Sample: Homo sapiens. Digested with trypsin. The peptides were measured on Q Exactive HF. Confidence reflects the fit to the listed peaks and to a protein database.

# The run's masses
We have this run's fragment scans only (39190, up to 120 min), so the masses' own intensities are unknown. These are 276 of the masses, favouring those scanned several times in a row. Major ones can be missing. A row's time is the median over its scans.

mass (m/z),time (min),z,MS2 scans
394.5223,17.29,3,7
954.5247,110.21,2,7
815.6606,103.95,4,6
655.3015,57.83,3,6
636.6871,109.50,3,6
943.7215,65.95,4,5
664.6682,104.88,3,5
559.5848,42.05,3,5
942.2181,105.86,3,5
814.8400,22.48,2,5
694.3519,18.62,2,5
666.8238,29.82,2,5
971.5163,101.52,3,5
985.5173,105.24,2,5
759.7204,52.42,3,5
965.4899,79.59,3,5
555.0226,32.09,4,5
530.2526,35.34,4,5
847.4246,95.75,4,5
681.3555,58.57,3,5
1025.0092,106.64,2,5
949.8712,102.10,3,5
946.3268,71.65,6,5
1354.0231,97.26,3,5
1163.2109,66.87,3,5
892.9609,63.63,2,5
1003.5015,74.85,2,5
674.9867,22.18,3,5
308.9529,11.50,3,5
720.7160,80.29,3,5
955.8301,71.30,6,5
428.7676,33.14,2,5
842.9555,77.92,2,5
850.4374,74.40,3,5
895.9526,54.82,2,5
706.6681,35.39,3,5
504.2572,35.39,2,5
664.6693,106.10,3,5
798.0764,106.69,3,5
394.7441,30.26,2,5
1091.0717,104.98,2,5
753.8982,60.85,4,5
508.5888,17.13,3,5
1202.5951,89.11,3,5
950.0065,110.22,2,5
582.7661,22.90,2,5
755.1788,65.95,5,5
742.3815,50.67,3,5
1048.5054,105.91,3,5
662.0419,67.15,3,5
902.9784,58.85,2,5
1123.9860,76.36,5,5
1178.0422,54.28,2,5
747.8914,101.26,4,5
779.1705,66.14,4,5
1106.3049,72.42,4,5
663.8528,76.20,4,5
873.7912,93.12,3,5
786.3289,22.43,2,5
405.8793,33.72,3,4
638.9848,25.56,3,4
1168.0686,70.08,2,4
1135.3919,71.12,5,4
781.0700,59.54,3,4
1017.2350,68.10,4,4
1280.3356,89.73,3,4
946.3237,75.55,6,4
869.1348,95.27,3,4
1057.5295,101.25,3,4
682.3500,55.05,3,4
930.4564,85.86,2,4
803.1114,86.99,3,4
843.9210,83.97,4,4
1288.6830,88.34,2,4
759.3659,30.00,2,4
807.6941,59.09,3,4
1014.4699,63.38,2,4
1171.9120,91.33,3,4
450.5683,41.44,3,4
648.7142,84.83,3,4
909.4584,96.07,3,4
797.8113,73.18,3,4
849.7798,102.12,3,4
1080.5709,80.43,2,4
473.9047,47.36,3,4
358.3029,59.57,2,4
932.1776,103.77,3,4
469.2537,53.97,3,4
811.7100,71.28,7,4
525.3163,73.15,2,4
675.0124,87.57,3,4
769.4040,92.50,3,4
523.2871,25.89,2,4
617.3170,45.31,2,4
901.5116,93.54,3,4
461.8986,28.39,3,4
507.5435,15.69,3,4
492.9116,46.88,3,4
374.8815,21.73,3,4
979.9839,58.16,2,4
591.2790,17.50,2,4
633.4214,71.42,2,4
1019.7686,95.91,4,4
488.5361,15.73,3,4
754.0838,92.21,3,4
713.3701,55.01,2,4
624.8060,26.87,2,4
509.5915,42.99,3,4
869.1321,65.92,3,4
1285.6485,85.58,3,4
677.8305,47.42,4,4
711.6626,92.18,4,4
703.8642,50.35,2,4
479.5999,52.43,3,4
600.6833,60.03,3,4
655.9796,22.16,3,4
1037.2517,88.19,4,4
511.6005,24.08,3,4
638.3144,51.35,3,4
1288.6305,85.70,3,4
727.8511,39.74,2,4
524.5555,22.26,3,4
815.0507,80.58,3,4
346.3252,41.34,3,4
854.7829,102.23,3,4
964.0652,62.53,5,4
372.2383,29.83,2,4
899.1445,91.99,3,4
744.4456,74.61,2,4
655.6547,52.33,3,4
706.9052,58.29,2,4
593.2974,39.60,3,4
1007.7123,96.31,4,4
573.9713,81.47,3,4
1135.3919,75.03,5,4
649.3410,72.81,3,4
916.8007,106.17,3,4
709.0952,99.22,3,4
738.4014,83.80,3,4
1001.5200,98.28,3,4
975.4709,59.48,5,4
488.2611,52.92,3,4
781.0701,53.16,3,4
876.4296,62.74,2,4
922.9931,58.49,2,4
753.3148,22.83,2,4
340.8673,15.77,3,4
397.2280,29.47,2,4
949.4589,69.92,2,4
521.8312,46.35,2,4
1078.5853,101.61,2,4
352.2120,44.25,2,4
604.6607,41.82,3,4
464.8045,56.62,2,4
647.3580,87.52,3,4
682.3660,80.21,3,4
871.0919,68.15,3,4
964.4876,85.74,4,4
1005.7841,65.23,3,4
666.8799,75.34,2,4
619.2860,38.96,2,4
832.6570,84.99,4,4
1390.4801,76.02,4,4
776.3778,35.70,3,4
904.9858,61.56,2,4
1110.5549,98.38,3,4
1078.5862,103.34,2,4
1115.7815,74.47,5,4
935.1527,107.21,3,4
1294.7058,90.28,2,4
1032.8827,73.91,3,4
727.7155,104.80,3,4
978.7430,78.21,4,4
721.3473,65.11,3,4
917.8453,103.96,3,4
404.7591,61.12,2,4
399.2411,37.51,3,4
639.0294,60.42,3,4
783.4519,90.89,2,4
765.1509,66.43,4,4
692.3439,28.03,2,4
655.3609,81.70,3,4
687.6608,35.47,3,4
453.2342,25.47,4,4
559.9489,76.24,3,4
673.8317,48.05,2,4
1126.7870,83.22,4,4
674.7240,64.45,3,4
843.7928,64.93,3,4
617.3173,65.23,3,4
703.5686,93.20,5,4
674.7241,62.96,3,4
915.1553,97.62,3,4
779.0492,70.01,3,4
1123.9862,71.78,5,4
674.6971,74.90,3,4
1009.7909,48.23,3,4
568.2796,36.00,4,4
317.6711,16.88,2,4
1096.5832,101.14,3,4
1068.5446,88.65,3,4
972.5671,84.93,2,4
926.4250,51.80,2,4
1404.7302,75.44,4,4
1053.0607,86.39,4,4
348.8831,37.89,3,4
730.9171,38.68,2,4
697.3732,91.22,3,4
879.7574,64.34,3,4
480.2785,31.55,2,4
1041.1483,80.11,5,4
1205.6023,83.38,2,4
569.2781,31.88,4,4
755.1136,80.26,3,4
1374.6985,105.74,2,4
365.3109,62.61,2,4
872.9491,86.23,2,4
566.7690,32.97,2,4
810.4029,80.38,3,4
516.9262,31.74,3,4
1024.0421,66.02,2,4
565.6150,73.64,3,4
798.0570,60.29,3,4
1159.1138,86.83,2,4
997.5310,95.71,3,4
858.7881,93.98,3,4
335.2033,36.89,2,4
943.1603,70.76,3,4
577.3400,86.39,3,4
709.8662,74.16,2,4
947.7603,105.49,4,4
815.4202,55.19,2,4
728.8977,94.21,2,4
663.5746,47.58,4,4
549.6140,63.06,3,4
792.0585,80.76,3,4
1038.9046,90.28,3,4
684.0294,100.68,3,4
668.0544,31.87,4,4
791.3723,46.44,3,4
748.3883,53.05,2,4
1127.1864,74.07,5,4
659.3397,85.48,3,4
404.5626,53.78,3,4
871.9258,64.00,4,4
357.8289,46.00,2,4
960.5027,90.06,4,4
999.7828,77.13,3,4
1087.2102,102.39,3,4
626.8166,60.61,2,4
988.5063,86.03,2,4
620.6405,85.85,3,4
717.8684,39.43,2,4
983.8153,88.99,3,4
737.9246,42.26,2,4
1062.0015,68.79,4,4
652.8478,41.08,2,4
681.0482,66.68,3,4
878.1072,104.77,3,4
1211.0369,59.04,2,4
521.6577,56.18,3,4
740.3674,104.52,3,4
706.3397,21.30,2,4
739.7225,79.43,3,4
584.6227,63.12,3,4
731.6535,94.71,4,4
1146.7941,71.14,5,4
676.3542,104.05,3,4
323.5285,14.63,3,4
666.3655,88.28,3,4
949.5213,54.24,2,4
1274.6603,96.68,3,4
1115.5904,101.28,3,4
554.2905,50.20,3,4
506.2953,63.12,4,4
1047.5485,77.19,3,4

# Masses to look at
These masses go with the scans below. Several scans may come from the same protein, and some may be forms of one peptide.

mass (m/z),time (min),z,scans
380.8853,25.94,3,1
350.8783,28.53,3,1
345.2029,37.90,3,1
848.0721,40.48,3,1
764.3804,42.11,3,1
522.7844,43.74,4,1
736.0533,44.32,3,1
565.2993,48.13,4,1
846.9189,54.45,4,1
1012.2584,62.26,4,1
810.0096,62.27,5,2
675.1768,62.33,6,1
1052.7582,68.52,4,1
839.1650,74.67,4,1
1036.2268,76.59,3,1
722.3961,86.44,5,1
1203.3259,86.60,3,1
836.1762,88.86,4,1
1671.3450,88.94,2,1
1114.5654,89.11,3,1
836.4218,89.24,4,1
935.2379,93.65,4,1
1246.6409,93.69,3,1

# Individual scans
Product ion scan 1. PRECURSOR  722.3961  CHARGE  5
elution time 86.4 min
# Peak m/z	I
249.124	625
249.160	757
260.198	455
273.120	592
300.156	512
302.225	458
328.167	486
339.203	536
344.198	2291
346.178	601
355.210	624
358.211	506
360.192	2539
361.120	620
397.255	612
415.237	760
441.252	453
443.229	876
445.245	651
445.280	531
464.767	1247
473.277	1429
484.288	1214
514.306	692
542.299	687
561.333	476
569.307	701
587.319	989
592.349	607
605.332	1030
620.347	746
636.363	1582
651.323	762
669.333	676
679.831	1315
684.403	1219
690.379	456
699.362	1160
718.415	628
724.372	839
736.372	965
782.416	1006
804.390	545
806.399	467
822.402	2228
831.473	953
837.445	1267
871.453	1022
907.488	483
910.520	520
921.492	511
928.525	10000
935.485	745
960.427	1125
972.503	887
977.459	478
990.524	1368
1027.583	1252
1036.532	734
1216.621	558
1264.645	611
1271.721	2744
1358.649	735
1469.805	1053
Peak labels: 260.198 is y2; 397.255 is y3; 484.288 is y4; 684.403 is y6; 831.473 is y7; 928.525 is y8; 464.767 is y8^2+; 1027.583 is y9; 514.306 is y9^2+; 1271.721 is y11; 636.363 is y11^2+; 1469.805 is y13; 605.332 is b6; 718.415 is b7; 990.524 is b10; 910.520 is y8-H2O; 339.203 is b4-H2O; 587.319 is b6-H2O; 972.503 is b10-H2O; 249.124 is internal-TF; 273.120 is internal-SQG; 300.156 is internal-TPT; 328.167 is internal-TPF-H2O; 344.198 is internal-PFV; 346.178 is internal-TPF; 360.192 is internal-PVY; 441.252 is internal-PFVP; 443.229 is internal-PTPF; 445.245 is internal-TPFV; 473.277 is internal-IPVY; 542.299 is internal-PTPFV; 620.347 is internal-PVYLF; 669.333 is internal-PFTVSH
Interpretation: LAATTFISQGIPVYLFSDITPTPFVPFTVSHLK
Certainty: 90%
Lower-ranked matches: none found
Source protein: Phosphopentomutase (PGM2, Q96G03)

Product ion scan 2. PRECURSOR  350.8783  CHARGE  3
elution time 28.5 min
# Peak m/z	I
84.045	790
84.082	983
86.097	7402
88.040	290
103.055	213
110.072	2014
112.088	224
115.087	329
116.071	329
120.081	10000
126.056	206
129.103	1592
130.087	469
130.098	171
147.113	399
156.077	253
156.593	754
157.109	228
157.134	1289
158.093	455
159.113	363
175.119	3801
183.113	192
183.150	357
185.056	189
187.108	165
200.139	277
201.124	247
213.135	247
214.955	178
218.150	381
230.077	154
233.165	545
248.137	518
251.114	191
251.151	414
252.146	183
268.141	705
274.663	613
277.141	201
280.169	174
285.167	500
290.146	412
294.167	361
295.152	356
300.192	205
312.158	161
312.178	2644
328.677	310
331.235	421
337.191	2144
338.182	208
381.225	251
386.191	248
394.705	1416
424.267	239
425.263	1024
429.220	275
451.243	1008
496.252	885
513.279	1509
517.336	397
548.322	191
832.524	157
Peak labels: 175.119 is y1; 312.178 is y2; 156.593 is y2^2+; 425.263 is y3; 213.135 is y3^2+; 285.167 is b2; 513.279 is b4; 157.109 is y1-H2O; 158.093 is y1-NH3; 294.167 is y2-H2O; 295.152 is y2-NH3; 268.141 is b2-NH3; 381.225 is b3-NH3; 496.252 is b4-NH3; 248.137 is b4-H2O^2+; 251.151 is internal-LH; 84.045 is immonium Q-NH3; 86.097 is immonium L/I; 88.040 is immonium D; 110.072 is immonium H; 112.088 is immonium R-NH3
Interpretation: QRIDLLHR
Certainty: 99%
Lower-ranked matches: none found
Source protein: Dystroglycan 1 (DAG1, Q14118)

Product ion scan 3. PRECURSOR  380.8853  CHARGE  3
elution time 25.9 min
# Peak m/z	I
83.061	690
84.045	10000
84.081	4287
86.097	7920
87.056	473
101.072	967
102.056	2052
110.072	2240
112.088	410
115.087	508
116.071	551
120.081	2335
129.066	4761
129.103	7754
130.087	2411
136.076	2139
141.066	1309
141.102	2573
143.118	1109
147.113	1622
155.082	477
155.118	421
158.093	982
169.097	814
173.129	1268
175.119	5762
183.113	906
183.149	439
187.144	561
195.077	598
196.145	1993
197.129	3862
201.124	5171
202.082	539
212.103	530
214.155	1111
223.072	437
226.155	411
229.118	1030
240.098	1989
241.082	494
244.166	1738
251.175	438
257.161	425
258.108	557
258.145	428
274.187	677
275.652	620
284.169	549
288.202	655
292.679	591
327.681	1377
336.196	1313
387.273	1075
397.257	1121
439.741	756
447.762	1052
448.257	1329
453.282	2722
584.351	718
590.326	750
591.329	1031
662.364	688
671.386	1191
Peak labels: 147.113 is y1; 244.166 is y2; 201.124 is b2; 584.351 is b5; 292.679 is b5^2+; 671.386 is b6; 336.196 is b6^2+; 129.103 is y1-H2O; 130.087 is y1-NH3; 226.155 is y2-H2O; 183.113 is b2-H2O; 284.169 is b5-NH3^2+; 327.681 is b6-NH3^2+; 173.129 is a2; 84.045 is immonium E-H2O; 84.081 is immonium K-NH3; 86.097 is immonium L/I; 87.056 is immonium N; 102.056 is immonium E; 112.088 is immonium R-NH3
Interpretation: ISNLRSEPPK
Certainty: 65%
Lower-ranked matches: something else (confidence 35%)
Source protein: Putative protein FAM47C (FAM47C, Q5HY64), if the peptide is right

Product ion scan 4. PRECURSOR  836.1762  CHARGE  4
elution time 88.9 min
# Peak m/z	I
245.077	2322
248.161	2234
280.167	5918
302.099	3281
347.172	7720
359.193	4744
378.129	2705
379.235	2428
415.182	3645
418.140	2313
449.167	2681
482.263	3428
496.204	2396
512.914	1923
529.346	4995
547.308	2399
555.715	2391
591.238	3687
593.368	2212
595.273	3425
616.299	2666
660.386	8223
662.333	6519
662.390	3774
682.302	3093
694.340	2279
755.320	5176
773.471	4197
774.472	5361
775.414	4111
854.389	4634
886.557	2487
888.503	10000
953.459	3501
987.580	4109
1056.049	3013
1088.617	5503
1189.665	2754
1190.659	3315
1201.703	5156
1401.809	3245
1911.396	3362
Peak labels: 248.161 is y2; 547.308 is y5; 662.333 is y6; 775.414 is y7; 888.503 is y8; 987.580 is y9; 1088.617 is y10; 1201.703 is y11; 1401.809 is y13; 755.320 is b8; 854.389 is b9; 953.459 is b10; 302.099 is internal-DAD; 415.182 is internal-LDAD; 418.140 is internal-C[Carbamidomethyl]AAD; 482.263 is internal-PGEVV; 496.204 is internal-PDPGE; 595.273 is internal-PDPGEV
Interpretation: TASPDPGEVVSSAC[Carbamidomethyl]AADEPVTVLTVILDADLTK
Certainty: 90%
Lower-ranked matches: none found
Source protein: Dystroglycan 1 (DAG1, Q14118)

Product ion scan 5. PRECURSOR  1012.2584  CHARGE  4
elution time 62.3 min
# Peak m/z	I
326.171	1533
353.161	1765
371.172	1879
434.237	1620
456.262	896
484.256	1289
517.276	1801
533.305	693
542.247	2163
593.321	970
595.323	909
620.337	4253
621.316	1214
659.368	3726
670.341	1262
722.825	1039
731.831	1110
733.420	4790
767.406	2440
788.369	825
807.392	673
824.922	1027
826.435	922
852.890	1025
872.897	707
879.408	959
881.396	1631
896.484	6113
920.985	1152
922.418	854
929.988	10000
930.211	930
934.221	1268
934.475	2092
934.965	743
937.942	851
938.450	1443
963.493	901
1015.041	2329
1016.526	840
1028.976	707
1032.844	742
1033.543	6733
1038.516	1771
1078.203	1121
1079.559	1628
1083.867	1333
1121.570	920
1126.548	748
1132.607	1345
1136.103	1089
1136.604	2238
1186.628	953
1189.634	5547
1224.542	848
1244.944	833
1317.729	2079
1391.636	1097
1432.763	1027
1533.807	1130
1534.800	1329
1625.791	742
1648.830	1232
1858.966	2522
Peak labels: 434.237 is y4; 533.305 is y5; 620.337 is y6; 733.420 is y7; 896.484 is y8; 1033.543 is y9; 517.276 is y9^2+; 1132.607 is y10; 1189.634 is y11; 595.323 is y11^2+; 1317.729 is y12; 659.368 is y12^2+; 1432.763 is y13; 1533.807 is y14; 767.406 is y14^2+; 1648.830 is y15; 824.922 is y15^2+; 1858.966 is y17; 929.988 is y17^2+; 1015.041 is y19^2+; 1079.559 is y20^2+; 1136.103 is y21^2+; 1186.628 is y22^2+; 1083.867 is y29^3+; 1121.570 is y30^3+; 1244.944 is y33^3+; 934.475 is b8; 1016.526 is y9-NH3; 920.985 is y17-H2O^2+; 879.408 is b15-H2O^2+; 1028.976 is b18-H2O^2+; 326.171 is internal-PLD; 353.161 is internal-PSW-H2O; 371.172 is internal-PSW; 484.256 is internal-LPSW; 542.247 is internal-PLDTD; 621.316 is internal-PSWLH; 670.341 is internal-PLDTDK; 807.392 is internal-PSWLHW; 1136.604 is y21^2+ isotope; 1534.800 is y14 isotope
Interpretation: EALPSWLHWDSQSHTLEGLPLDTDKGVHYISVSATR
Certainty: 99%
Lower-ranked matches: none found
Source protein: Dystroglycan 1 (DAG1, Q14118)

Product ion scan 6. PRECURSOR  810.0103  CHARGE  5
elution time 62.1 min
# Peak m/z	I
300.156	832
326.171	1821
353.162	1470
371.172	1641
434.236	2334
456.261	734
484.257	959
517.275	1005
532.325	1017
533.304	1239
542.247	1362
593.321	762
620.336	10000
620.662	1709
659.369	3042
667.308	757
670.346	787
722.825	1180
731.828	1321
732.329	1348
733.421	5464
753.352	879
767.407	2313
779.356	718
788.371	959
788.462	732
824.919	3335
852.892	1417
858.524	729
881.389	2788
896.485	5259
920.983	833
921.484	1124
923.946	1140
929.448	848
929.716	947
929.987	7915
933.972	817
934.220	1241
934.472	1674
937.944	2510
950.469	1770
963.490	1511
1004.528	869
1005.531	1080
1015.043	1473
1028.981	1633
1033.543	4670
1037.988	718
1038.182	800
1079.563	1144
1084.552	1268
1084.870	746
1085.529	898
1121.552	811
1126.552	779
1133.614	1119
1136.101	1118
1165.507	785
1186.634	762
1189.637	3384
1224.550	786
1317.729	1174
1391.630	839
Same neutral mass as scan 5, in a different charge state and at about the same time. Shared peaks include scan 5's y12^2+, y14^2+, y15^2+, y17^2+, y19^2+, y20^2+, y21^2+ and y22^2+.
Peak labels: 434.236 is y4; 533.304 is y5; 620.336 is y6; 733.421 is y7; 896.485 is y8; 1033.543 is y9; 517.275 is y9^2+; 1189.637 is y11; 1317.729 is y12; 659.369 is y12^2+; 767.407 is y14^2+; 824.919 is y15^2+; 929.987 is y17^2+; 1015.043 is y19^2+; 1079.563 is y20^2+; 1136.101 is y21^2+; 1186.634 is y22^2+; 1038.182 is y28^3+; 934.472 is b8; 1037.988 is b18^2+; 920.983 is y17-H2O^2+; 921.484 is y17-NH3^2+; 1028.981 is b18-H2O^2+; 1085.529 is b19-H2O^2+; 300.156 is internal-LEG; 326.171 is internal-PLD; 353.162 is internal-PSW-H2O; 371.172 is internal-PSW; 484.257 is internal-LPSW; 542.247 is internal-PLDTD; 670.346 is internal-PLDTDK
Interpretation: EALPSWLHWDSQSHTLEGLPLDTDKGVHYISVSATR
Certainty: 99%
Lower-ranked matches: none found
Source protein: Dystroglycan 1 (DAG1, Q14118)

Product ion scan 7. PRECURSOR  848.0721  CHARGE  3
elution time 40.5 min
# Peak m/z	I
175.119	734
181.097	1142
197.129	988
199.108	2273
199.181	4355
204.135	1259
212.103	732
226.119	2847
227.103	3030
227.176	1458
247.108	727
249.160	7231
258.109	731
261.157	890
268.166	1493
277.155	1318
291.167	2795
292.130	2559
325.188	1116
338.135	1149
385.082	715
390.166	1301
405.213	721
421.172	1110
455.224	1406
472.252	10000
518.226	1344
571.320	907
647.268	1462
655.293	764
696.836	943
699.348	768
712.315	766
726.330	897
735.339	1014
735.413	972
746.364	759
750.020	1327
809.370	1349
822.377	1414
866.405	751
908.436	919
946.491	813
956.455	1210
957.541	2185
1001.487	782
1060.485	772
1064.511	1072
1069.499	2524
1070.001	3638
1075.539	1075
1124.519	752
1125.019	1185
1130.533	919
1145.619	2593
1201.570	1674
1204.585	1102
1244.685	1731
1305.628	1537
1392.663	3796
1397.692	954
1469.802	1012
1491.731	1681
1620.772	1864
Peak labels: 204.135 is y2; 291.167 is y3; 946.491 is y8; 1075.539 is y9; 1204.585 is y10; 1305.628 is y11; 1392.663 is y12; 696.836 is y12^2+; 1491.731 is y13; 746.364 is y13^2+; 1620.772 is y14; 956.455 is y16^2+; 1069.499 is y18^2+; 277.155 is b2; 405.213 is b3; 866.405 is y15-NH3^2+; 1060.485 is y18-H2O^2+; 1124.519 is y19-H2O^2+; 1125.019 is y19-NH3^2+; 249.160 is a2; 390.166 is internal-PEY; 421.172 is internal-EYQ; 518.226 is internal-YQPE; 647.268 is internal-PEYQE; 1070.001 is y18^2+ isotope
Interpretation: LYQPEYQEVSTEEQREEISGK
Certainty: 99%
Lower-ranked matches: none found
Source protein: Hypoxia up-regulated protein 1 (HYOU1, Q9Y4L1)

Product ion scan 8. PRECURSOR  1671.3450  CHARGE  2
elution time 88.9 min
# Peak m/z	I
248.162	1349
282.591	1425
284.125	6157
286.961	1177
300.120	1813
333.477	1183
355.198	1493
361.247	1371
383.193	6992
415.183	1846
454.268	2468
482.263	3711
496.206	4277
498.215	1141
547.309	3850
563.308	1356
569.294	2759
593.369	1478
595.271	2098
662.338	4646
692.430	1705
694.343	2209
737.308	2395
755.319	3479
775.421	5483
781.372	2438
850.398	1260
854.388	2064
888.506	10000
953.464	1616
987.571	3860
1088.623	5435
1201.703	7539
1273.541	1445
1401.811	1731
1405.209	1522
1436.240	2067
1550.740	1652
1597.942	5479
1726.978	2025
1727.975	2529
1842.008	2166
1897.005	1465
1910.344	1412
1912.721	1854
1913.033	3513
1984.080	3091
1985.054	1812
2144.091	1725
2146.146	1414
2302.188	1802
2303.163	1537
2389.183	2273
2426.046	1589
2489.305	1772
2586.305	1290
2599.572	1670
Same neutral mass as scan 4, at another charge and at about the same time. Recurring here: scan 4's y5, y6, y7, y8, y9, y10, y11 and y13.
Peak labels: 248.162 is y2; 361.247 is y3; 547.309 is y5; 662.338 is y6; 775.421 is y7; 888.506 is y8; 987.571 is y9; 1088.623 is y10; 1201.703 is y11; 1401.811 is y13; 1597.942 is y15; 1726.978 is y16; 1842.008 is y17; 1913.033 is y18; 1984.080 is y19; 2144.091 is y20; 2302.188 is y22; 2389.183 is y23; 755.319 is b8; 854.388 is b9; 953.464 is b10; 737.308 is b8-H2O; 284.125 is internal-PGE; 300.120 is internal-SPD; 383.193 is internal-PGEV; 415.183 is internal-LDAD; 482.263 is internal-PGEVV; 496.206 is internal-PDPGE; 569.294 is internal-PGEVVS; 595.271 is internal-PDPGEV; 1727.975 is y16 isotope
Interpretation: TASPDPGEVVSSAC[Carbamidomethyl]AADEPVTVLTVILDADLTK
Certainty: 99%
Lower-ranked matches: none found
Source protein: Dystroglycan 1 (DAG1, Q14118)

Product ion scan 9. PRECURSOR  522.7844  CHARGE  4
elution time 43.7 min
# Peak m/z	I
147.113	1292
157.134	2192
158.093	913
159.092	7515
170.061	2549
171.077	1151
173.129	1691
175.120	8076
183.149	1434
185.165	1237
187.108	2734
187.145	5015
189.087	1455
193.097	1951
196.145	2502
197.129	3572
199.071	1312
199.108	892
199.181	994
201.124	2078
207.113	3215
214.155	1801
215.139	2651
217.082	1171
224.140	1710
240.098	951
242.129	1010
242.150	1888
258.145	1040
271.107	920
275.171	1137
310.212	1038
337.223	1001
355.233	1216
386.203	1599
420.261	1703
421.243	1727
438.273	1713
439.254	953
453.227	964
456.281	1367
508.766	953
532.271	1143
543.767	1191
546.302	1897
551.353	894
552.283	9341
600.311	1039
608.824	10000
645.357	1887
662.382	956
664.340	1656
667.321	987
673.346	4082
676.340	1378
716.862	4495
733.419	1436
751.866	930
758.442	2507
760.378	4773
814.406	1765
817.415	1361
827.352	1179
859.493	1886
Peak labels: 175.120 is y1; 546.302 is y4; 508.766 is y8^2+; 552.283 is y9^2+; 608.824 is y10^2+; 673.346 is y11^2+; 716.862 is y12^2+; 760.378 is y13^2+; 242.150 is b2; 355.233 is b3; 456.281 is b4; 158.093 is y1-NH3; 543.767 is y9-NH3^2+; 600.311 is y10-NH3^2+; 664.340 is y11-H2O^2+; 751.866 is y13-NH3^2+; 224.140 is b2-H2O; 337.223 is b3-H2O; 438.273 is b4-H2O; 439.254 is b4-NH3; 551.353 is b5-H2O; 214.155 is a2; 173.129 is internal-LS-CO; 187.145 is internal-LT-CO; 189.087 is internal-SE-CO; 197.129 is internal-LT-H2O; 199.071 is internal-SE-H2O; 201.124 is internal-LS; 215.139 is internal-LT; 217.082 is internal-SE
Interpretation: QLLTLSSELSQARDENKR
Certainty: 99%
Lower-ranked matches: none found
Source protein: Ezrin (EZR, P15311)

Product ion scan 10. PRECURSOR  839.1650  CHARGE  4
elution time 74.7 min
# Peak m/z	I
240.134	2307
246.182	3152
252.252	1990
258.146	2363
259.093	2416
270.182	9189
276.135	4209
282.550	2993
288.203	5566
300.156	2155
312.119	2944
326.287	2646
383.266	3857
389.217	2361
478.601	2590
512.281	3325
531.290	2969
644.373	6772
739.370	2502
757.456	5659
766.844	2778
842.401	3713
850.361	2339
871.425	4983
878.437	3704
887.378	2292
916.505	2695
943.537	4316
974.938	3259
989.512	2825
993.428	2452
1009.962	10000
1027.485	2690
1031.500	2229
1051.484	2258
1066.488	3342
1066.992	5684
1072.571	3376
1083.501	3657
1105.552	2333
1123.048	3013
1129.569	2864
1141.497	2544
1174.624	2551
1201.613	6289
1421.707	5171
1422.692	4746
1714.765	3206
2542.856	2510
Peak labels: 288.203 is y2; 531.290 is y4; 644.373 is y5; 757.456 is y6; 943.537 is y7; 1072.571 is y8; 1201.613 is y9; 1421.707 is y11; 300.156 is internal-DIA
Interpretation: M[Oxidation]VSDIAGAWQ[Deamidated]RLEQAEKGYEEWLLNEIR at M+2
Certainty: 35%
Lower-ranked matches: M[Oxidation]VSDIAGAWQRLEQ[Deamidated]AEKGYEEWLLNEIR at M+2 (confidence 30%); M[Oxidation]VSDIAGAWQRLEQAEKGYEEWLLNEIR at M+3 (confidence 25%)
Source protein: Alpha-actinin-2 (ACTN2, P35609)

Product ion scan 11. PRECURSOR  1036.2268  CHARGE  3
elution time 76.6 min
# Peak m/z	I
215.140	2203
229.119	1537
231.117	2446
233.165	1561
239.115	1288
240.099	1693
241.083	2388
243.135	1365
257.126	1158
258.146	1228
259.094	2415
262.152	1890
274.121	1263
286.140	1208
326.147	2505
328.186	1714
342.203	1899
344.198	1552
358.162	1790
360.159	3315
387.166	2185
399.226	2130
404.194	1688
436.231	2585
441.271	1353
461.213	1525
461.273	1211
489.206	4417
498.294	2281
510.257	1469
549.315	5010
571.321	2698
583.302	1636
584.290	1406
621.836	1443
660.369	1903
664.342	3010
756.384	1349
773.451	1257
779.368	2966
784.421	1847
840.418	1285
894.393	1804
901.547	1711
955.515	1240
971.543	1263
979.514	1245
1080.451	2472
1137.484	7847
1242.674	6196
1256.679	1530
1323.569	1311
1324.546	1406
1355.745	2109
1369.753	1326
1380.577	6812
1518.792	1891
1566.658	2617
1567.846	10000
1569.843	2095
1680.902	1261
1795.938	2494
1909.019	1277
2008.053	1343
Peak labels: 461.273 is y4; 660.369 is y6; 773.451 is y7; 901.547 is y8; 1242.674 is y11; 621.836 is y11^2+; 1355.745 is y12; 1567.846 is y14; 784.421 is y14^2+; 1680.902 is y15; 1795.938 is y16; 1909.019 is y17; 231.117 is b2; 360.159 is b3; 489.206 is b4; 258.146 is y2-NH3; 571.321 is y5-H2O; 286.140 is internal-GVE; 328.186 is internal-VLD; 342.203 is internal-VEL; 358.162 is internal-VEE; 399.226 is internal-EIGV; 441.271 is internal-VELV
Interpretation: MVEEIGVELVVLDLPDLPEDKLAQSVQK
Certainty: 90%
Lower-ranked matches: none found
Source protein: Hypoxia up-regulated protein 1 (HYOU1, Q9Y4L1)

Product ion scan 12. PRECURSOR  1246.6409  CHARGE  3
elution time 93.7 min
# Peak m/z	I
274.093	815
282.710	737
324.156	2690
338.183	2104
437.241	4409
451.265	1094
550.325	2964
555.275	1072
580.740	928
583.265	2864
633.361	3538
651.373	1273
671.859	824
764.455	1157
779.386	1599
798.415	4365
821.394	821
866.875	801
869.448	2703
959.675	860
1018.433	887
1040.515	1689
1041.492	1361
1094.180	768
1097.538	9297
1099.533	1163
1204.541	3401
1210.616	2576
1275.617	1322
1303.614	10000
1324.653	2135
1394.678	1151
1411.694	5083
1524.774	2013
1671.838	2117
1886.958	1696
Peak labels: 338.183 is y2; 451.265 is y3; 798.415 is y6; 869.448 is y7; 1040.515 is y9; 1097.538 is y10; 1210.616 is y11; 1324.653 is y12; 1411.694 is y13; 1524.774 is y14; 1671.838 is y15; 583.265 is b5; 779.386 is b7; 1041.492 is b9; 1204.541 is b10; 1303.614 is b11; 1394.678 is y13-NH3; 1275.617 is a11; 324.156 is internal-PPE; 437.241 is internal-PPEL; 550.325 is internal-PPELI; 651.373 is internal-PPELIT
Interpretation: VSVHC[Carbamidomethyl]PVFDYVPPELITLFISNIGGNAPSYIYR
Certainty: 99%
Lower-ranked matches: none found
Source protein: Translation initiation factor eIF2B subunit beta (EIF2B2, P49770)

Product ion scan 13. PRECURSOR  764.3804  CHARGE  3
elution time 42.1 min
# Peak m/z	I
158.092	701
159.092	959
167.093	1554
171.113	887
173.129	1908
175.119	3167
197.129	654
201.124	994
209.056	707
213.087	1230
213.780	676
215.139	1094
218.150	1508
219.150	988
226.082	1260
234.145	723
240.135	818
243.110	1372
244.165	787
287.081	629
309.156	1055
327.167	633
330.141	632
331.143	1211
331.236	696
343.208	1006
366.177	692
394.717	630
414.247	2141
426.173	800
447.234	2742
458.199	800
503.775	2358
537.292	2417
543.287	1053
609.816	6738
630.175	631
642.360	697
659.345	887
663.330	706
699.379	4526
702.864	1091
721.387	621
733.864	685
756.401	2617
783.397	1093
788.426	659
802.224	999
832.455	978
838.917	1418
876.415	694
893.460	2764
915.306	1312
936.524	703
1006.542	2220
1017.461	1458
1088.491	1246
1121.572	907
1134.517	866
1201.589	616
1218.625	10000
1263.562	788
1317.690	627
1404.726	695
Peak labels: 175.119 is y1; 343.208 is y3; 414.247 is y4; 543.287 is y5; 642.360 is y6; 699.379 is y7; 893.460 is y8; 447.234 is y8^2+; 1006.542 is y9; 503.775 is y9^2+; 1121.572 is y10; 1218.625 is y11; 609.816 is y11^2+; 1317.690 is y12; 659.345 is y12^2+; 1404.726 is y13; 702.864 is y13^2+; 171.113 is b2; 331.143 is b3; 158.092 is y1-NH3; 1201.589 is y11-NH3; 173.129 is internal-SL-CO; 197.129 is internal-VP; 201.124 is internal-SL; 213.087 is internal-PD; 240.135 is internal-APA; 243.110 is internal-NQ; 330.141 is internal-QNS
Interpretation: LGC[Carbamidomethyl]SLNQNSVPDIH[Carbamidomethyl]GVEAPAR
Certainty: 75%
Lower-ranked matches: something else (confidence 25%)
Source protein: Dystroglycan 1 (DAG1, Q14118), if the peptide is right

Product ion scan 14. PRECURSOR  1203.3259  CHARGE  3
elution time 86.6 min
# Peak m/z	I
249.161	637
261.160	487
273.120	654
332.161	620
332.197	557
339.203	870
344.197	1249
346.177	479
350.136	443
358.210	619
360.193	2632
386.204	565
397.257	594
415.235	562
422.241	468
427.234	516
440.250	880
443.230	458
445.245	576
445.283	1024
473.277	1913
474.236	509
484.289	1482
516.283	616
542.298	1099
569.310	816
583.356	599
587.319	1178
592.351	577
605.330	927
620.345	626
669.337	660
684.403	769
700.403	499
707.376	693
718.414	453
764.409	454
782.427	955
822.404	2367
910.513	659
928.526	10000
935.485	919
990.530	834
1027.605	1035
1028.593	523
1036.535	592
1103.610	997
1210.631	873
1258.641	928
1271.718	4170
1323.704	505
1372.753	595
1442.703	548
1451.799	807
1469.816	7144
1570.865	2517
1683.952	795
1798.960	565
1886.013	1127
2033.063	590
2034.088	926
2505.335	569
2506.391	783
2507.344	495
Same neutral mass as scan 1, in a different charge state and at about the same time. Recurring here: that scan's b7, b10, y3, y4, y6, y8, y11 and y13.
Peak labels: 397.257 is y3; 484.289 is y4; 583.356 is y5; 684.403 is y6; 928.526 is y8; 1271.718 is y11; 1372.753 is y12; 1469.816 is y13; 1570.865 is y14; 1683.952 is y15; 1886.013 is y17; 2033.063 is y18; 2505.335 is y22; 605.330 is b6; 718.414 is b7; 990.530 is b10; 1103.610 is b11; 910.513 is y8-H2O; 1451.799 is y13-H2O; 339.203 is b4-H2O; 440.250 is b5-H2O; 587.319 is b6-H2O; 700.403 is b7-H2O; 261.160 is internal-FI; 273.120 is internal-SQG; 344.197 is internal-PFV; 346.177 is internal-TPF; 350.136 is internal-FSD; 360.193 is internal-PVY; 386.204 is internal-ISQG; 443.230 is internal-PTPF; 445.245 is internal-TPFV; 473.277 is internal-IPVY; 542.298 is internal-PTPFV; 620.345 is internal-PVYLF; 669.337 is internal-PFTVSH; 707.376 is internal-PVYLFS
Interpretation: LAATTFISQGIPVYLFSDITPTPFVPFTVSHLK
Certainty: 99%
Lower-ranked matches: none found
Source protein: Phosphopentomutase (PGM2, Q96G03)

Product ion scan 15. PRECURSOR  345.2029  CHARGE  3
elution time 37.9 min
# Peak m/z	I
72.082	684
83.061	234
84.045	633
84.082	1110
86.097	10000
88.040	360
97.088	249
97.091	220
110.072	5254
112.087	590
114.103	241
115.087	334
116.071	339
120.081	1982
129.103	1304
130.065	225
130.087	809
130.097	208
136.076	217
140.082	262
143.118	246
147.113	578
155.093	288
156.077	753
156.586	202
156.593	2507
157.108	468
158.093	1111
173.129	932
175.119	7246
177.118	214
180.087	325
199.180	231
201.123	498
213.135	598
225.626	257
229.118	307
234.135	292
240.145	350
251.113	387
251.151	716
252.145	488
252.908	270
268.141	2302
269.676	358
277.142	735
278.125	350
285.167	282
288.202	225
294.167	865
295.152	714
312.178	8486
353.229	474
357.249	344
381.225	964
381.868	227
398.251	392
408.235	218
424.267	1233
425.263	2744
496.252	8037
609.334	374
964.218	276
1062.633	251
Compared with scan 2, this peptide measures about 17.03 Da lighter. The peaks in common include scan 2's y1, y2, y2^2+, y3 and y3^2+. Moved by the same mass: that scan's b2 to 268.141, b4 to 496.252.
Peak labels: 175.119 is y1; 312.178 is y2; 156.593 is y2^2+; 425.263 is y3; 213.135 is y3^2+; 269.676 is y4^2+; 268.141 is b2; 381.225 is b3; 496.252 is b4; 609.334 is b5; 157.108 is y1-H2O; 158.093 is y1-NH3; 294.167 is y2-H2O; 295.152 is y2-NH3; 408.235 is y3-NH3; 251.113 is b2-NH3; 84.045 is a1; 240.145 is a2; 353.229 is a3; 201.123 is internal-ID-CO; 229.118 is internal-ID; 251.151 is internal-LH; 86.097 is immonium L/I; 88.040 is immonium D; 110.072 is immonium H; 112.087 is immonium R-NH3
Interpretation: [Gln->pyro-Glu]-QRIDLLHR
Certainty: 99%
Lower-ranked matches: none found
Source protein: Dystroglycan 1 (DAG1, Q14118)

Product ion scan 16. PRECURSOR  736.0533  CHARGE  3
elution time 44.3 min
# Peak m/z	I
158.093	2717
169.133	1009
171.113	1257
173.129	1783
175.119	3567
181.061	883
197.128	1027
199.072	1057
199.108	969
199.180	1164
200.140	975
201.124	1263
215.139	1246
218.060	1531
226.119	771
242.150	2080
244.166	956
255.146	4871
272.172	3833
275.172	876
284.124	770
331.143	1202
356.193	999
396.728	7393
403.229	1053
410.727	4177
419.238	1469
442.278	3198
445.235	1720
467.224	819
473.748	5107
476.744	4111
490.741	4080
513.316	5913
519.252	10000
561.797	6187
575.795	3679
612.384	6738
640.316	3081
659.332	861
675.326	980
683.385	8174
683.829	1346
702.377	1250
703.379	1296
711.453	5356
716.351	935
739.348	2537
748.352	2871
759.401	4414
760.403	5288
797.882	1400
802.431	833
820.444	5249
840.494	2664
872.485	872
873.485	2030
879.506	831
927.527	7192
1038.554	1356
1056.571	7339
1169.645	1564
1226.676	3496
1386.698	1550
Peak labels: 175.119 is y1; 272.172 is y2; 442.278 is y4; 513.316 is y5; 612.384 is y6; 711.453 is y7; 840.494 is y8; 927.527 is y9; 1056.571 is y10; 1169.645 is y11; 1226.676 is y12; 1386.698 is y13; 683.385 is b6; 820.444 is b7; 410.727 is b7^2+; 490.741 is b8^2+; 519.252 is b9^2+; 575.795 is b10^2+; 640.316 is b11^2+; 683.829 is b12^2+; 748.352 is b13^2+; 797.882 is b14^2+; 158.093 is y1-NH3; 255.146 is y2-NH3; 1038.554 is y10-H2O; 802.431 is b7-H2O; 739.348 is b13-H2O^2+; 199.180 is a2; 171.113 is internal-GI; 218.060 is internal-C[Carbamidomethyl]G; 242.150 is internal-AGI; 331.143 is internal-C[Carbamidomethyl]GI
Interpretation: ILRGQDHC[Carbamidomethyl]GIESEVVAGIPR
Certainty: 99%
Lower-ranked matches: none found
Source protein: Cathepsin B (CTSB, P07858)

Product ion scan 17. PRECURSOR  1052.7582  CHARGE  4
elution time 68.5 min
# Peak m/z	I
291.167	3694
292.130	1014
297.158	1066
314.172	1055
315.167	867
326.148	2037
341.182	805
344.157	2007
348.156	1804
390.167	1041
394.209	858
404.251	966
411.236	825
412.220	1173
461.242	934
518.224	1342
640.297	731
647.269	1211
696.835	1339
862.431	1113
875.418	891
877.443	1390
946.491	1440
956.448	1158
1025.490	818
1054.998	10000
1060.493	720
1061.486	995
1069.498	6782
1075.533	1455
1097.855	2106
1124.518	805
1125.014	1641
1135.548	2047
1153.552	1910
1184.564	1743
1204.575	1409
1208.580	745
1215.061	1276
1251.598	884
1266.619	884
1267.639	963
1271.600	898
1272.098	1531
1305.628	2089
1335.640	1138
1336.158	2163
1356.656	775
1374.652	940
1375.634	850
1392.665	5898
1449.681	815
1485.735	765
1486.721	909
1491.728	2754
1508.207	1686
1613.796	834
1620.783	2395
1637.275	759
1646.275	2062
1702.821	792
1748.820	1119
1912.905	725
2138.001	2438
Relative to scan 7, the neutral mass is about 1665.81 Da heavier. The peaks in common include scan 7's y10, y11, y12, y12^2+, y13, y14, y16^2+ and y18^2+.
Peak labels: 291.167 is y3; 404.251 is y4; 946.491 is y8; 1075.533 is y9; 1204.575 is y10; 1305.628 is y11; 1392.665 is y12; 696.835 is y12^2+; 1491.728 is y13; 1620.783 is y14; 1748.820 is y15; 956.448 is y16^2+; 2138.001 is y18; 1069.498 is y18^2+; 1215.061 is y20^2+; 1271.600 is y21^2+; 1335.640 is y22^2+; 1508.207 is y25^2+; 1646.275 is y27^2+; 1097.855 is y27^3+; 1702.821 is y28^2+; 1135.548 is y28^3+; 1184.564 is y29^3+; 344.157 is b4; 1374.652 is y12-H2O; 1375.634 is y12-NH3; 1060.493 is y18-H2O^2+; 1124.518 is y19-H2O^2+; 1125.014 is y19-NH3^2+; 1637.275 is y27-H2O^2+; 326.148 is b4-H2O; 640.297 is b7-NH3; 292.130 is internal-YQ; 297.158 is internal-NSL-H2O; 314.172 is internal-LEA; 315.167 is internal-NSL; 348.156 is internal-EAF; 390.167 is internal-PEY; 461.242 is internal-LEAF; 518.224 is internal-YQPE; 647.269 is internal-PEYQE; 1272.098 is y21^2+ isotope
Interpretation: AANSLEAFIFETQ[Deamidated]DKLYQPEYQEVSTEEQREEISGK
Certainty: 60%
Lower-ranked matches: AANSLEAFIFETQDKLYQPEYQEVSTEEQREEISGK at M+1 (confidence 25%)
Source protein: Hypoxia up-regulated protein 1 (HYOU1, Q9Y4L1)

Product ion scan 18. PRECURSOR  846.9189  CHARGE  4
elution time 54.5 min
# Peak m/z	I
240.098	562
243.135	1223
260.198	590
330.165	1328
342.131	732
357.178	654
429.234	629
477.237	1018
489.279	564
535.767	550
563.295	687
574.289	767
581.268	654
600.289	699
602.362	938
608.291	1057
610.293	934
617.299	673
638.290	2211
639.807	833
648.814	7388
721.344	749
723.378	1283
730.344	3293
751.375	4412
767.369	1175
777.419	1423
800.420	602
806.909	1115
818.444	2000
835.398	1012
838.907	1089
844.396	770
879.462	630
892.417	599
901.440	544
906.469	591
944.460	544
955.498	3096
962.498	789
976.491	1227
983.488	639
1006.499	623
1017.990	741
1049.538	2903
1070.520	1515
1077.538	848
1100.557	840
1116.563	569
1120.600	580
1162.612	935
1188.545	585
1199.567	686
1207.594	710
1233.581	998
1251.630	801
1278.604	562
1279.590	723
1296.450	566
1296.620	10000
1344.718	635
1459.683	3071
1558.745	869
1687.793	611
Peak labels: 489.279 is y4; 602.362 is y5; 818.444 is y7; 955.498 is y8; 1070.520 is y9; 535.767 is y9^2+; 1199.567 is y10; 600.289 is y10^2+; 1296.620 is y11; 648.814 is y11^2+; 1459.683 is y12; 730.344 is y12^2+; 1558.745 is y13; 1687.793 is y14; 844.396 is y14^2+; 944.460 is y16^2+; 1017.990 is y17^2+; 357.178 is b4; 638.290 is b7; 751.375 is b8; 976.491 is b10; 1077.538 is b11; 800.420 is y7-H2O; 1278.604 is y11-H2O; 1279.590 is y11-NH3; 639.807 is y11-H2O^2+; 721.344 is y12-H2O^2+; 835.398 is y14-H2O^2+; 1233.581 is b13-H2O; 617.299 is b13-H2O^2+; 610.293 is a7; 723.378 is a8; 1049.538 is a11; 243.135 is internal-IE; 330.165 is internal-SIE; 342.131 is internal-PED; 429.234 is internal-SIEV; 477.237 is internal-FSIE
Interpretation: LGAN[Deamidated]GSHIPQTSSVFSIEVYPEDHSELQSVR
Certainty: 60%
Lower-ranked matches: something else (confidence 40%)
Source protein: Dystroglycan 1 (DAG1, Q14118), if the peptide is right

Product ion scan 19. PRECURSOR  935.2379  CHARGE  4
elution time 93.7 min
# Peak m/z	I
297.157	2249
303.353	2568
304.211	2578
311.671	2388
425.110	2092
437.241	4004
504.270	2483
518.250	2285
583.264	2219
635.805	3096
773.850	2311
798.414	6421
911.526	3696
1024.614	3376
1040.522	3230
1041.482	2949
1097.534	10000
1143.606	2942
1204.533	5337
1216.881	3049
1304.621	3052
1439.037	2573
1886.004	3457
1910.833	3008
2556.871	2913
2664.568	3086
Same neutral mass as scan 12, in a different charge state and at about the same time. The peaks in common include that scan's b5, b9, b10, y6, y9 and y10.
Peak labels: 798.414 is y6; 1040.522 is y9; 1097.534 is y10; 1886.004 is y17; 583.264 is b5; 1041.482 is b9; 1204.533 is b10; 437.241 is internal-PPEL
Interpretation: VSVHC[Carbamidomethyl]PVFDYVPPELITLFISNIGGNAPSYIYR
Certainty: 60%
Lower-ranked matches: something else (confidence 40%)
Source protein: Translation initiation factor eIF2B subunit beta (EIF2B2, P49770), if the peptide is right

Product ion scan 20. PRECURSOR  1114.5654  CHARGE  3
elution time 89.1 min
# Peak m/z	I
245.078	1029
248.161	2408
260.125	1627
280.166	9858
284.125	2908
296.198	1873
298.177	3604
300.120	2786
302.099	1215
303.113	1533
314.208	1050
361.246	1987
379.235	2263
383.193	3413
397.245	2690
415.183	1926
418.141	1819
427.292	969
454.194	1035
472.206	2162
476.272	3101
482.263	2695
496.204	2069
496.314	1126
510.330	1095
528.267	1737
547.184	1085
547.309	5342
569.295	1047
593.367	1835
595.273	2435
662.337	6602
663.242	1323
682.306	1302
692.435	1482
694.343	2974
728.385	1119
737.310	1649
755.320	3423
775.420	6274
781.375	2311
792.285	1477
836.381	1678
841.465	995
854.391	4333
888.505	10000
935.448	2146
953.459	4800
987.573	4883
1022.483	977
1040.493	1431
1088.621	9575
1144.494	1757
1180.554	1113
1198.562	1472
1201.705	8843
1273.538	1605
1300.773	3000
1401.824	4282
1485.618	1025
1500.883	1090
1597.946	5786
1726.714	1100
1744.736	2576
The same neutral mass as scan 8, at another charge and at about the same time. Recurring here: that scan's y6, y7, y8, y9, y10, y11, y13 and y15.
Peak labels: 248.161 is y2; 361.246 is y3; 476.272 is y4; 547.309 is y5; 662.337 is y6; 775.420 is y7; 888.505 is y8; 987.573 is y9; 1088.621 is y10; 1201.705 is y11; 1300.773 is y12; 1401.824 is y13; 1500.883 is y14; 1597.946 is y15; 260.125 is b3; 472.206 is b5; 755.320 is b8; 854.391 is b9; 953.459 is b10; 1040.493 is b11; 1198.562 is b13; 1744.736 is b18; 454.194 is b5-H2O; 737.310 is b8-H2O; 836.381 is b9-H2O; 935.448 is b10-H2O; 1022.483 is b11-H2O; 1180.554 is b13-H2O; 1726.714 is b18-H2O; 245.078 is internal-DE; 280.166 is internal-PVT-H2O; 284.125 is internal-PGE; 296.198 is internal-TVL-H2O; 298.177 is internal-PVT; 300.120 is internal-SPD; 302.099 is internal-DAD; 303.113 is internal-AC[Carbamidomethyl]A; 314.208 is internal-TVL; 383.193 is internal-PGEV; 397.245 is internal-PVTV; 415.183 is internal-LDAD; 418.141 is internal-C[Carbamidomethyl]AAD; 427.292 is internal-LTVI; 482.263 is internal-PGEVV; 496.204 is internal-PDPGE; 510.330 is internal-PVTVL; 569.295 is internal-PGEVVS; 595.273 is internal-PDPGEV
Interpretation: TASPDPGEVVSSAC[Carbamidomethyl]AADEPVTVLTVILDADLTK
Certainty: 99%
Lower-ranked matches: none found
Source protein: Dystroglycan 1 (DAG1, Q14118)

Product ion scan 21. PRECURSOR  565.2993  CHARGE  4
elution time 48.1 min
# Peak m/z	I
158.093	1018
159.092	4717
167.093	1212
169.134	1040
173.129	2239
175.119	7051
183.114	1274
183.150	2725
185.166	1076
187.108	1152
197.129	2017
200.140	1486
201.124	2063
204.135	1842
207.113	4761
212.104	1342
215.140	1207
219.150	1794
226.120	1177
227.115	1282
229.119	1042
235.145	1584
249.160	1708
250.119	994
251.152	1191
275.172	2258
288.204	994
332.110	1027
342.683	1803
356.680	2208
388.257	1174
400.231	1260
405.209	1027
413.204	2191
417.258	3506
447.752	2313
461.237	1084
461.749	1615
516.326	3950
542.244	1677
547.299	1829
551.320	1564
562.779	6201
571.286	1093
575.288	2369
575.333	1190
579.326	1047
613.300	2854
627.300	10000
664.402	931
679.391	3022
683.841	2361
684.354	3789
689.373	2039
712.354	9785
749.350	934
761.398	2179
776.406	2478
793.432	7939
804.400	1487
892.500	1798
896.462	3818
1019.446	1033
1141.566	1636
Peak labels: 175.119 is y1; 417.258 is y3; 516.326 is y4; 679.391 is y5; 793.432 is y6; 892.500 is y7; 712.354 is b6; 356.680 is b6^2+; 405.209 is b7^2+; 461.749 is b8^2+; 562.779 is b10^2+; 627.300 is b11^2+; 683.841 is b12^2+; 158.093 is y1-NH3; 400.231 is y3-NH3; 776.406 is y6-NH3; 227.115 is b2-NH3; 684.354 is a6; 173.129 is internal-LS-CO; 183.114 is internal-LS-H2O; 201.124 is internal-LS; 332.110 is internal-SDE; 413.204 is internal-PLSD; 542.244 is internal-PLSDE
Interpretation: SRPSFHPLSDELVNYVNKR
Certainty: 99%
Lower-ranked matches: none found
Source protein: Cathepsin B (CTSB, P07858)

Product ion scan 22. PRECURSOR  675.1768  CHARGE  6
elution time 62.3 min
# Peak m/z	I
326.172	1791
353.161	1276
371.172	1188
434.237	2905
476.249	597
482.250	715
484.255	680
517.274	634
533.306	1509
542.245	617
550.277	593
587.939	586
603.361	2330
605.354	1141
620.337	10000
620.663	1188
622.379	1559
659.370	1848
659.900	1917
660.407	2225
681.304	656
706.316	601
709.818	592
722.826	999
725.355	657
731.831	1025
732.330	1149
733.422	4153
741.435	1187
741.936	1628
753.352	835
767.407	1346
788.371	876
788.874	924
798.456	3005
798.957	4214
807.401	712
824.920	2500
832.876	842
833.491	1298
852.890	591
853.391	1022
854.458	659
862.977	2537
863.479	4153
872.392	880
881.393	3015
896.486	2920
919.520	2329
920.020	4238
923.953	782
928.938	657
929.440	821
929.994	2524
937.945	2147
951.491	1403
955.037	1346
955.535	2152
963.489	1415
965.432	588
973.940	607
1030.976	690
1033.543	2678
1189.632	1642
Same neutral mass as scan 6, in a different charge state and at about the same time. Recurring here: that scan's y8, y9, y9^2+, y11, y12^2+, y14^2+, y15^2+ and y17^2+.
Peak labels: 434.237 is y4; 533.306 is y5; 620.337 is y6; 733.422 is y7; 896.486 is y8; 1033.543 is y9; 517.274 is y9^2+; 1189.632 is y11; 659.370 is y12^2+; 767.407 is y14^2+; 824.920 is y15^2+; 550.277 is y15^3+; 929.994 is y17^2+; 326.172 is internal-PLD; 353.161 is internal-PSW-H2O; 371.172 is internal-PSW; 484.255 is internal-LPSW; 542.245 is internal-PLDTD; 807.401 is internal-PSWLHW
Interpretation: EALPSWLHWDSQSHTLEGLPLDTDKGVHYISVSATR
Certainty: 90%
Lower-ranked matches: none found
Source protein: Dystroglycan 1 (DAG1, Q14118)

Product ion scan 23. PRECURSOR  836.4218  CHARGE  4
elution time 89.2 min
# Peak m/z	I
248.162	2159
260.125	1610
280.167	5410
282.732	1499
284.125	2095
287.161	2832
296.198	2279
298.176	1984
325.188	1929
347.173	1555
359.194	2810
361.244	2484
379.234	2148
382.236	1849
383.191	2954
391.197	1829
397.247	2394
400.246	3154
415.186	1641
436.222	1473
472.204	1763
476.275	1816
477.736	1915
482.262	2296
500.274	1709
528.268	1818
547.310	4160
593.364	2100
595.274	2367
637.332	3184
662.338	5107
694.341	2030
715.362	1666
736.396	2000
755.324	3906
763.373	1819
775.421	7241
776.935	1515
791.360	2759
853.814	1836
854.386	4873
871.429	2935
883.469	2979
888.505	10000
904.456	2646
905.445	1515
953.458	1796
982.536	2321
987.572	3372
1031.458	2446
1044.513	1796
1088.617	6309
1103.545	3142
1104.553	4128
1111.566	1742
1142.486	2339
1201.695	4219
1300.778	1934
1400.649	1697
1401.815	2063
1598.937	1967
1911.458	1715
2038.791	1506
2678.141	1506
Peak labels: 248.162 is y2; 361.244 is y3; 476.275 is y4; 547.310 is y5; 662.338 is y6; 775.421 is y7; 888.505 is y8; 987.572 is y9; 1088.617 is y10; 1201.695 is y11; 1300.778 is y12; 1401.815 is y13; 260.125 is b3; 472.204 is b5; 755.324 is b8; 854.386 is b9; 953.458 is b10; 280.167 is internal-PVT-H2O; 284.125 is internal-PGE; 298.176 is internal-PVT; 383.191 is internal-PGEV; 397.247 is internal-PVTV; 415.186 is internal-LDAD; 482.262 is internal-PGEVV; 595.274 is internal-PDPGEV
Interpretation: TASPDPGEVVSSAC[Carbamidomethyl]AADEPVTVLTVILDADLTK at M+1
Certainty: 99%
Lower-ranked matches: none found
Source protein: Dystroglycan 1 (DAG1, Q14118)

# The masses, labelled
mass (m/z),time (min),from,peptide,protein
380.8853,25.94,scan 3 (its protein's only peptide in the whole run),ISNLRSEPPK (uncertain),"FAM47C, if the peptide is right (rests on one peptide)"
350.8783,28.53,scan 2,QRIDLLHR,DAG1
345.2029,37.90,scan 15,[Gln->pyro-Glu]-QRIDLLHR,DAG1
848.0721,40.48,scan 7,LYQPEYQEVSTEEQREEISGK,HYOU1
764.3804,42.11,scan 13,LGC[Carbamidomethyl]SLNQNSVPDIH[Carbamidomethyl]GVEAPAR (uncertain),"DAG1, if the peptide is right"
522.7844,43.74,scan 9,QLLTLSSELSQARDENKR,EZR
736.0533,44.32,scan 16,ILRGQDHC[Carbamidomethyl]GIESEVVAGIPR,CTSB
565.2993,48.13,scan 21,SRPSFHPLSDELVNYVNKR,CTSB
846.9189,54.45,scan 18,LGAN[Deamidated]GSHIPQTSSVFSIEVYPEDHSELQSVR (uncertain),"DAG1, if the peptide is right"
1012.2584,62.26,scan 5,EALPSWLHWDSQSHTLEGLPLDTDKGVHYISVSATR,DAG1
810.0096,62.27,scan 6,EALPSWLHWDSQSHTLEGLPLDTDKGVHYISVSATR,DAG1
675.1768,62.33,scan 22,EALPSWLHWDSQSHTLEGLPLDTDKGVHYISVSATR,DAG1
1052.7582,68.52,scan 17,AANSLEAFIFETQ[Deamidated]DKLYQPEYQEVSTEEQREEISGK (uncertain),HYOU1
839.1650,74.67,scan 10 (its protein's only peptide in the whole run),M[Oxidation]VSDIAGAWQ[Deamidated]RLEQAEKGYEEWLLNEIR at M+2 (uncertain),ACTN2 (rests on one peptide)
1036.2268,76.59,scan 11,MVEEIGVELVVLDLPDLPEDKLAQSVQK,HYOU1
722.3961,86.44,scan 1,LAATTFISQGIPVYLFSDITPTPFVPFTVSHLK,PGM2
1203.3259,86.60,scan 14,LAATTFISQGIPVYLFSDITPTPFVPFTVSHLK,PGM2
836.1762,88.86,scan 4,TASPDPGEVVSSAC[Carbamidomethyl]AADEPVTVLTVILDADLTK,DAG1
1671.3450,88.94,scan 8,TASPDPGEVVSSAC[Carbamidomethyl]AADEPVTVLTVILDADLTK,DAG1
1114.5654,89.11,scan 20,TASPDPGEVVSSAC[Carbamidomethyl]AADEPVTVLTVILDADLTK,DAG1
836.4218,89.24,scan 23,TASPDPGEVVSSAC[Carbamidomethyl]AADEPVTVLTVILDADLTK at M+1,DAG1
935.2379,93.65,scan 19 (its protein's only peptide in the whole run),VSVHC[Carbamidomethyl]PVFDYVPPELITLFISNIGGNAPSYIYR (uncertain),"EIF2B2, if the peptide is right (rests on one peptide)"
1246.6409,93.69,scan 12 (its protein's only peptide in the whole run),VSVHC[Carbamidomethyl]PVFDYVPPELITLFISNIGGNAPSYIYR,EIF2B2 (rests on one peptide)

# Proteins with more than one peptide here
- Scans 2, 4, 5, 6, 8, 15, 20, 22 and 23: 3 peptides of Dystroglycan 1 (DAG1, Q14118). These scans cover residues 102-137, 169-201 and 206-213 of its 895 residues. Scans 13 and 18 may belong here too.
- Scans 7, 11 and 17: 3 peptides of Hypoxia up-regulated protein 1 (HYOU1, Q9Y4L1). These scans cover residues 695-722 and 739-774 of its 999 residues.
- Scans 16 and 21: 2 peptides of Cathepsin B (CTSB, P07858). These scans cover residues 19-37 and 312-331 of its 339 residues.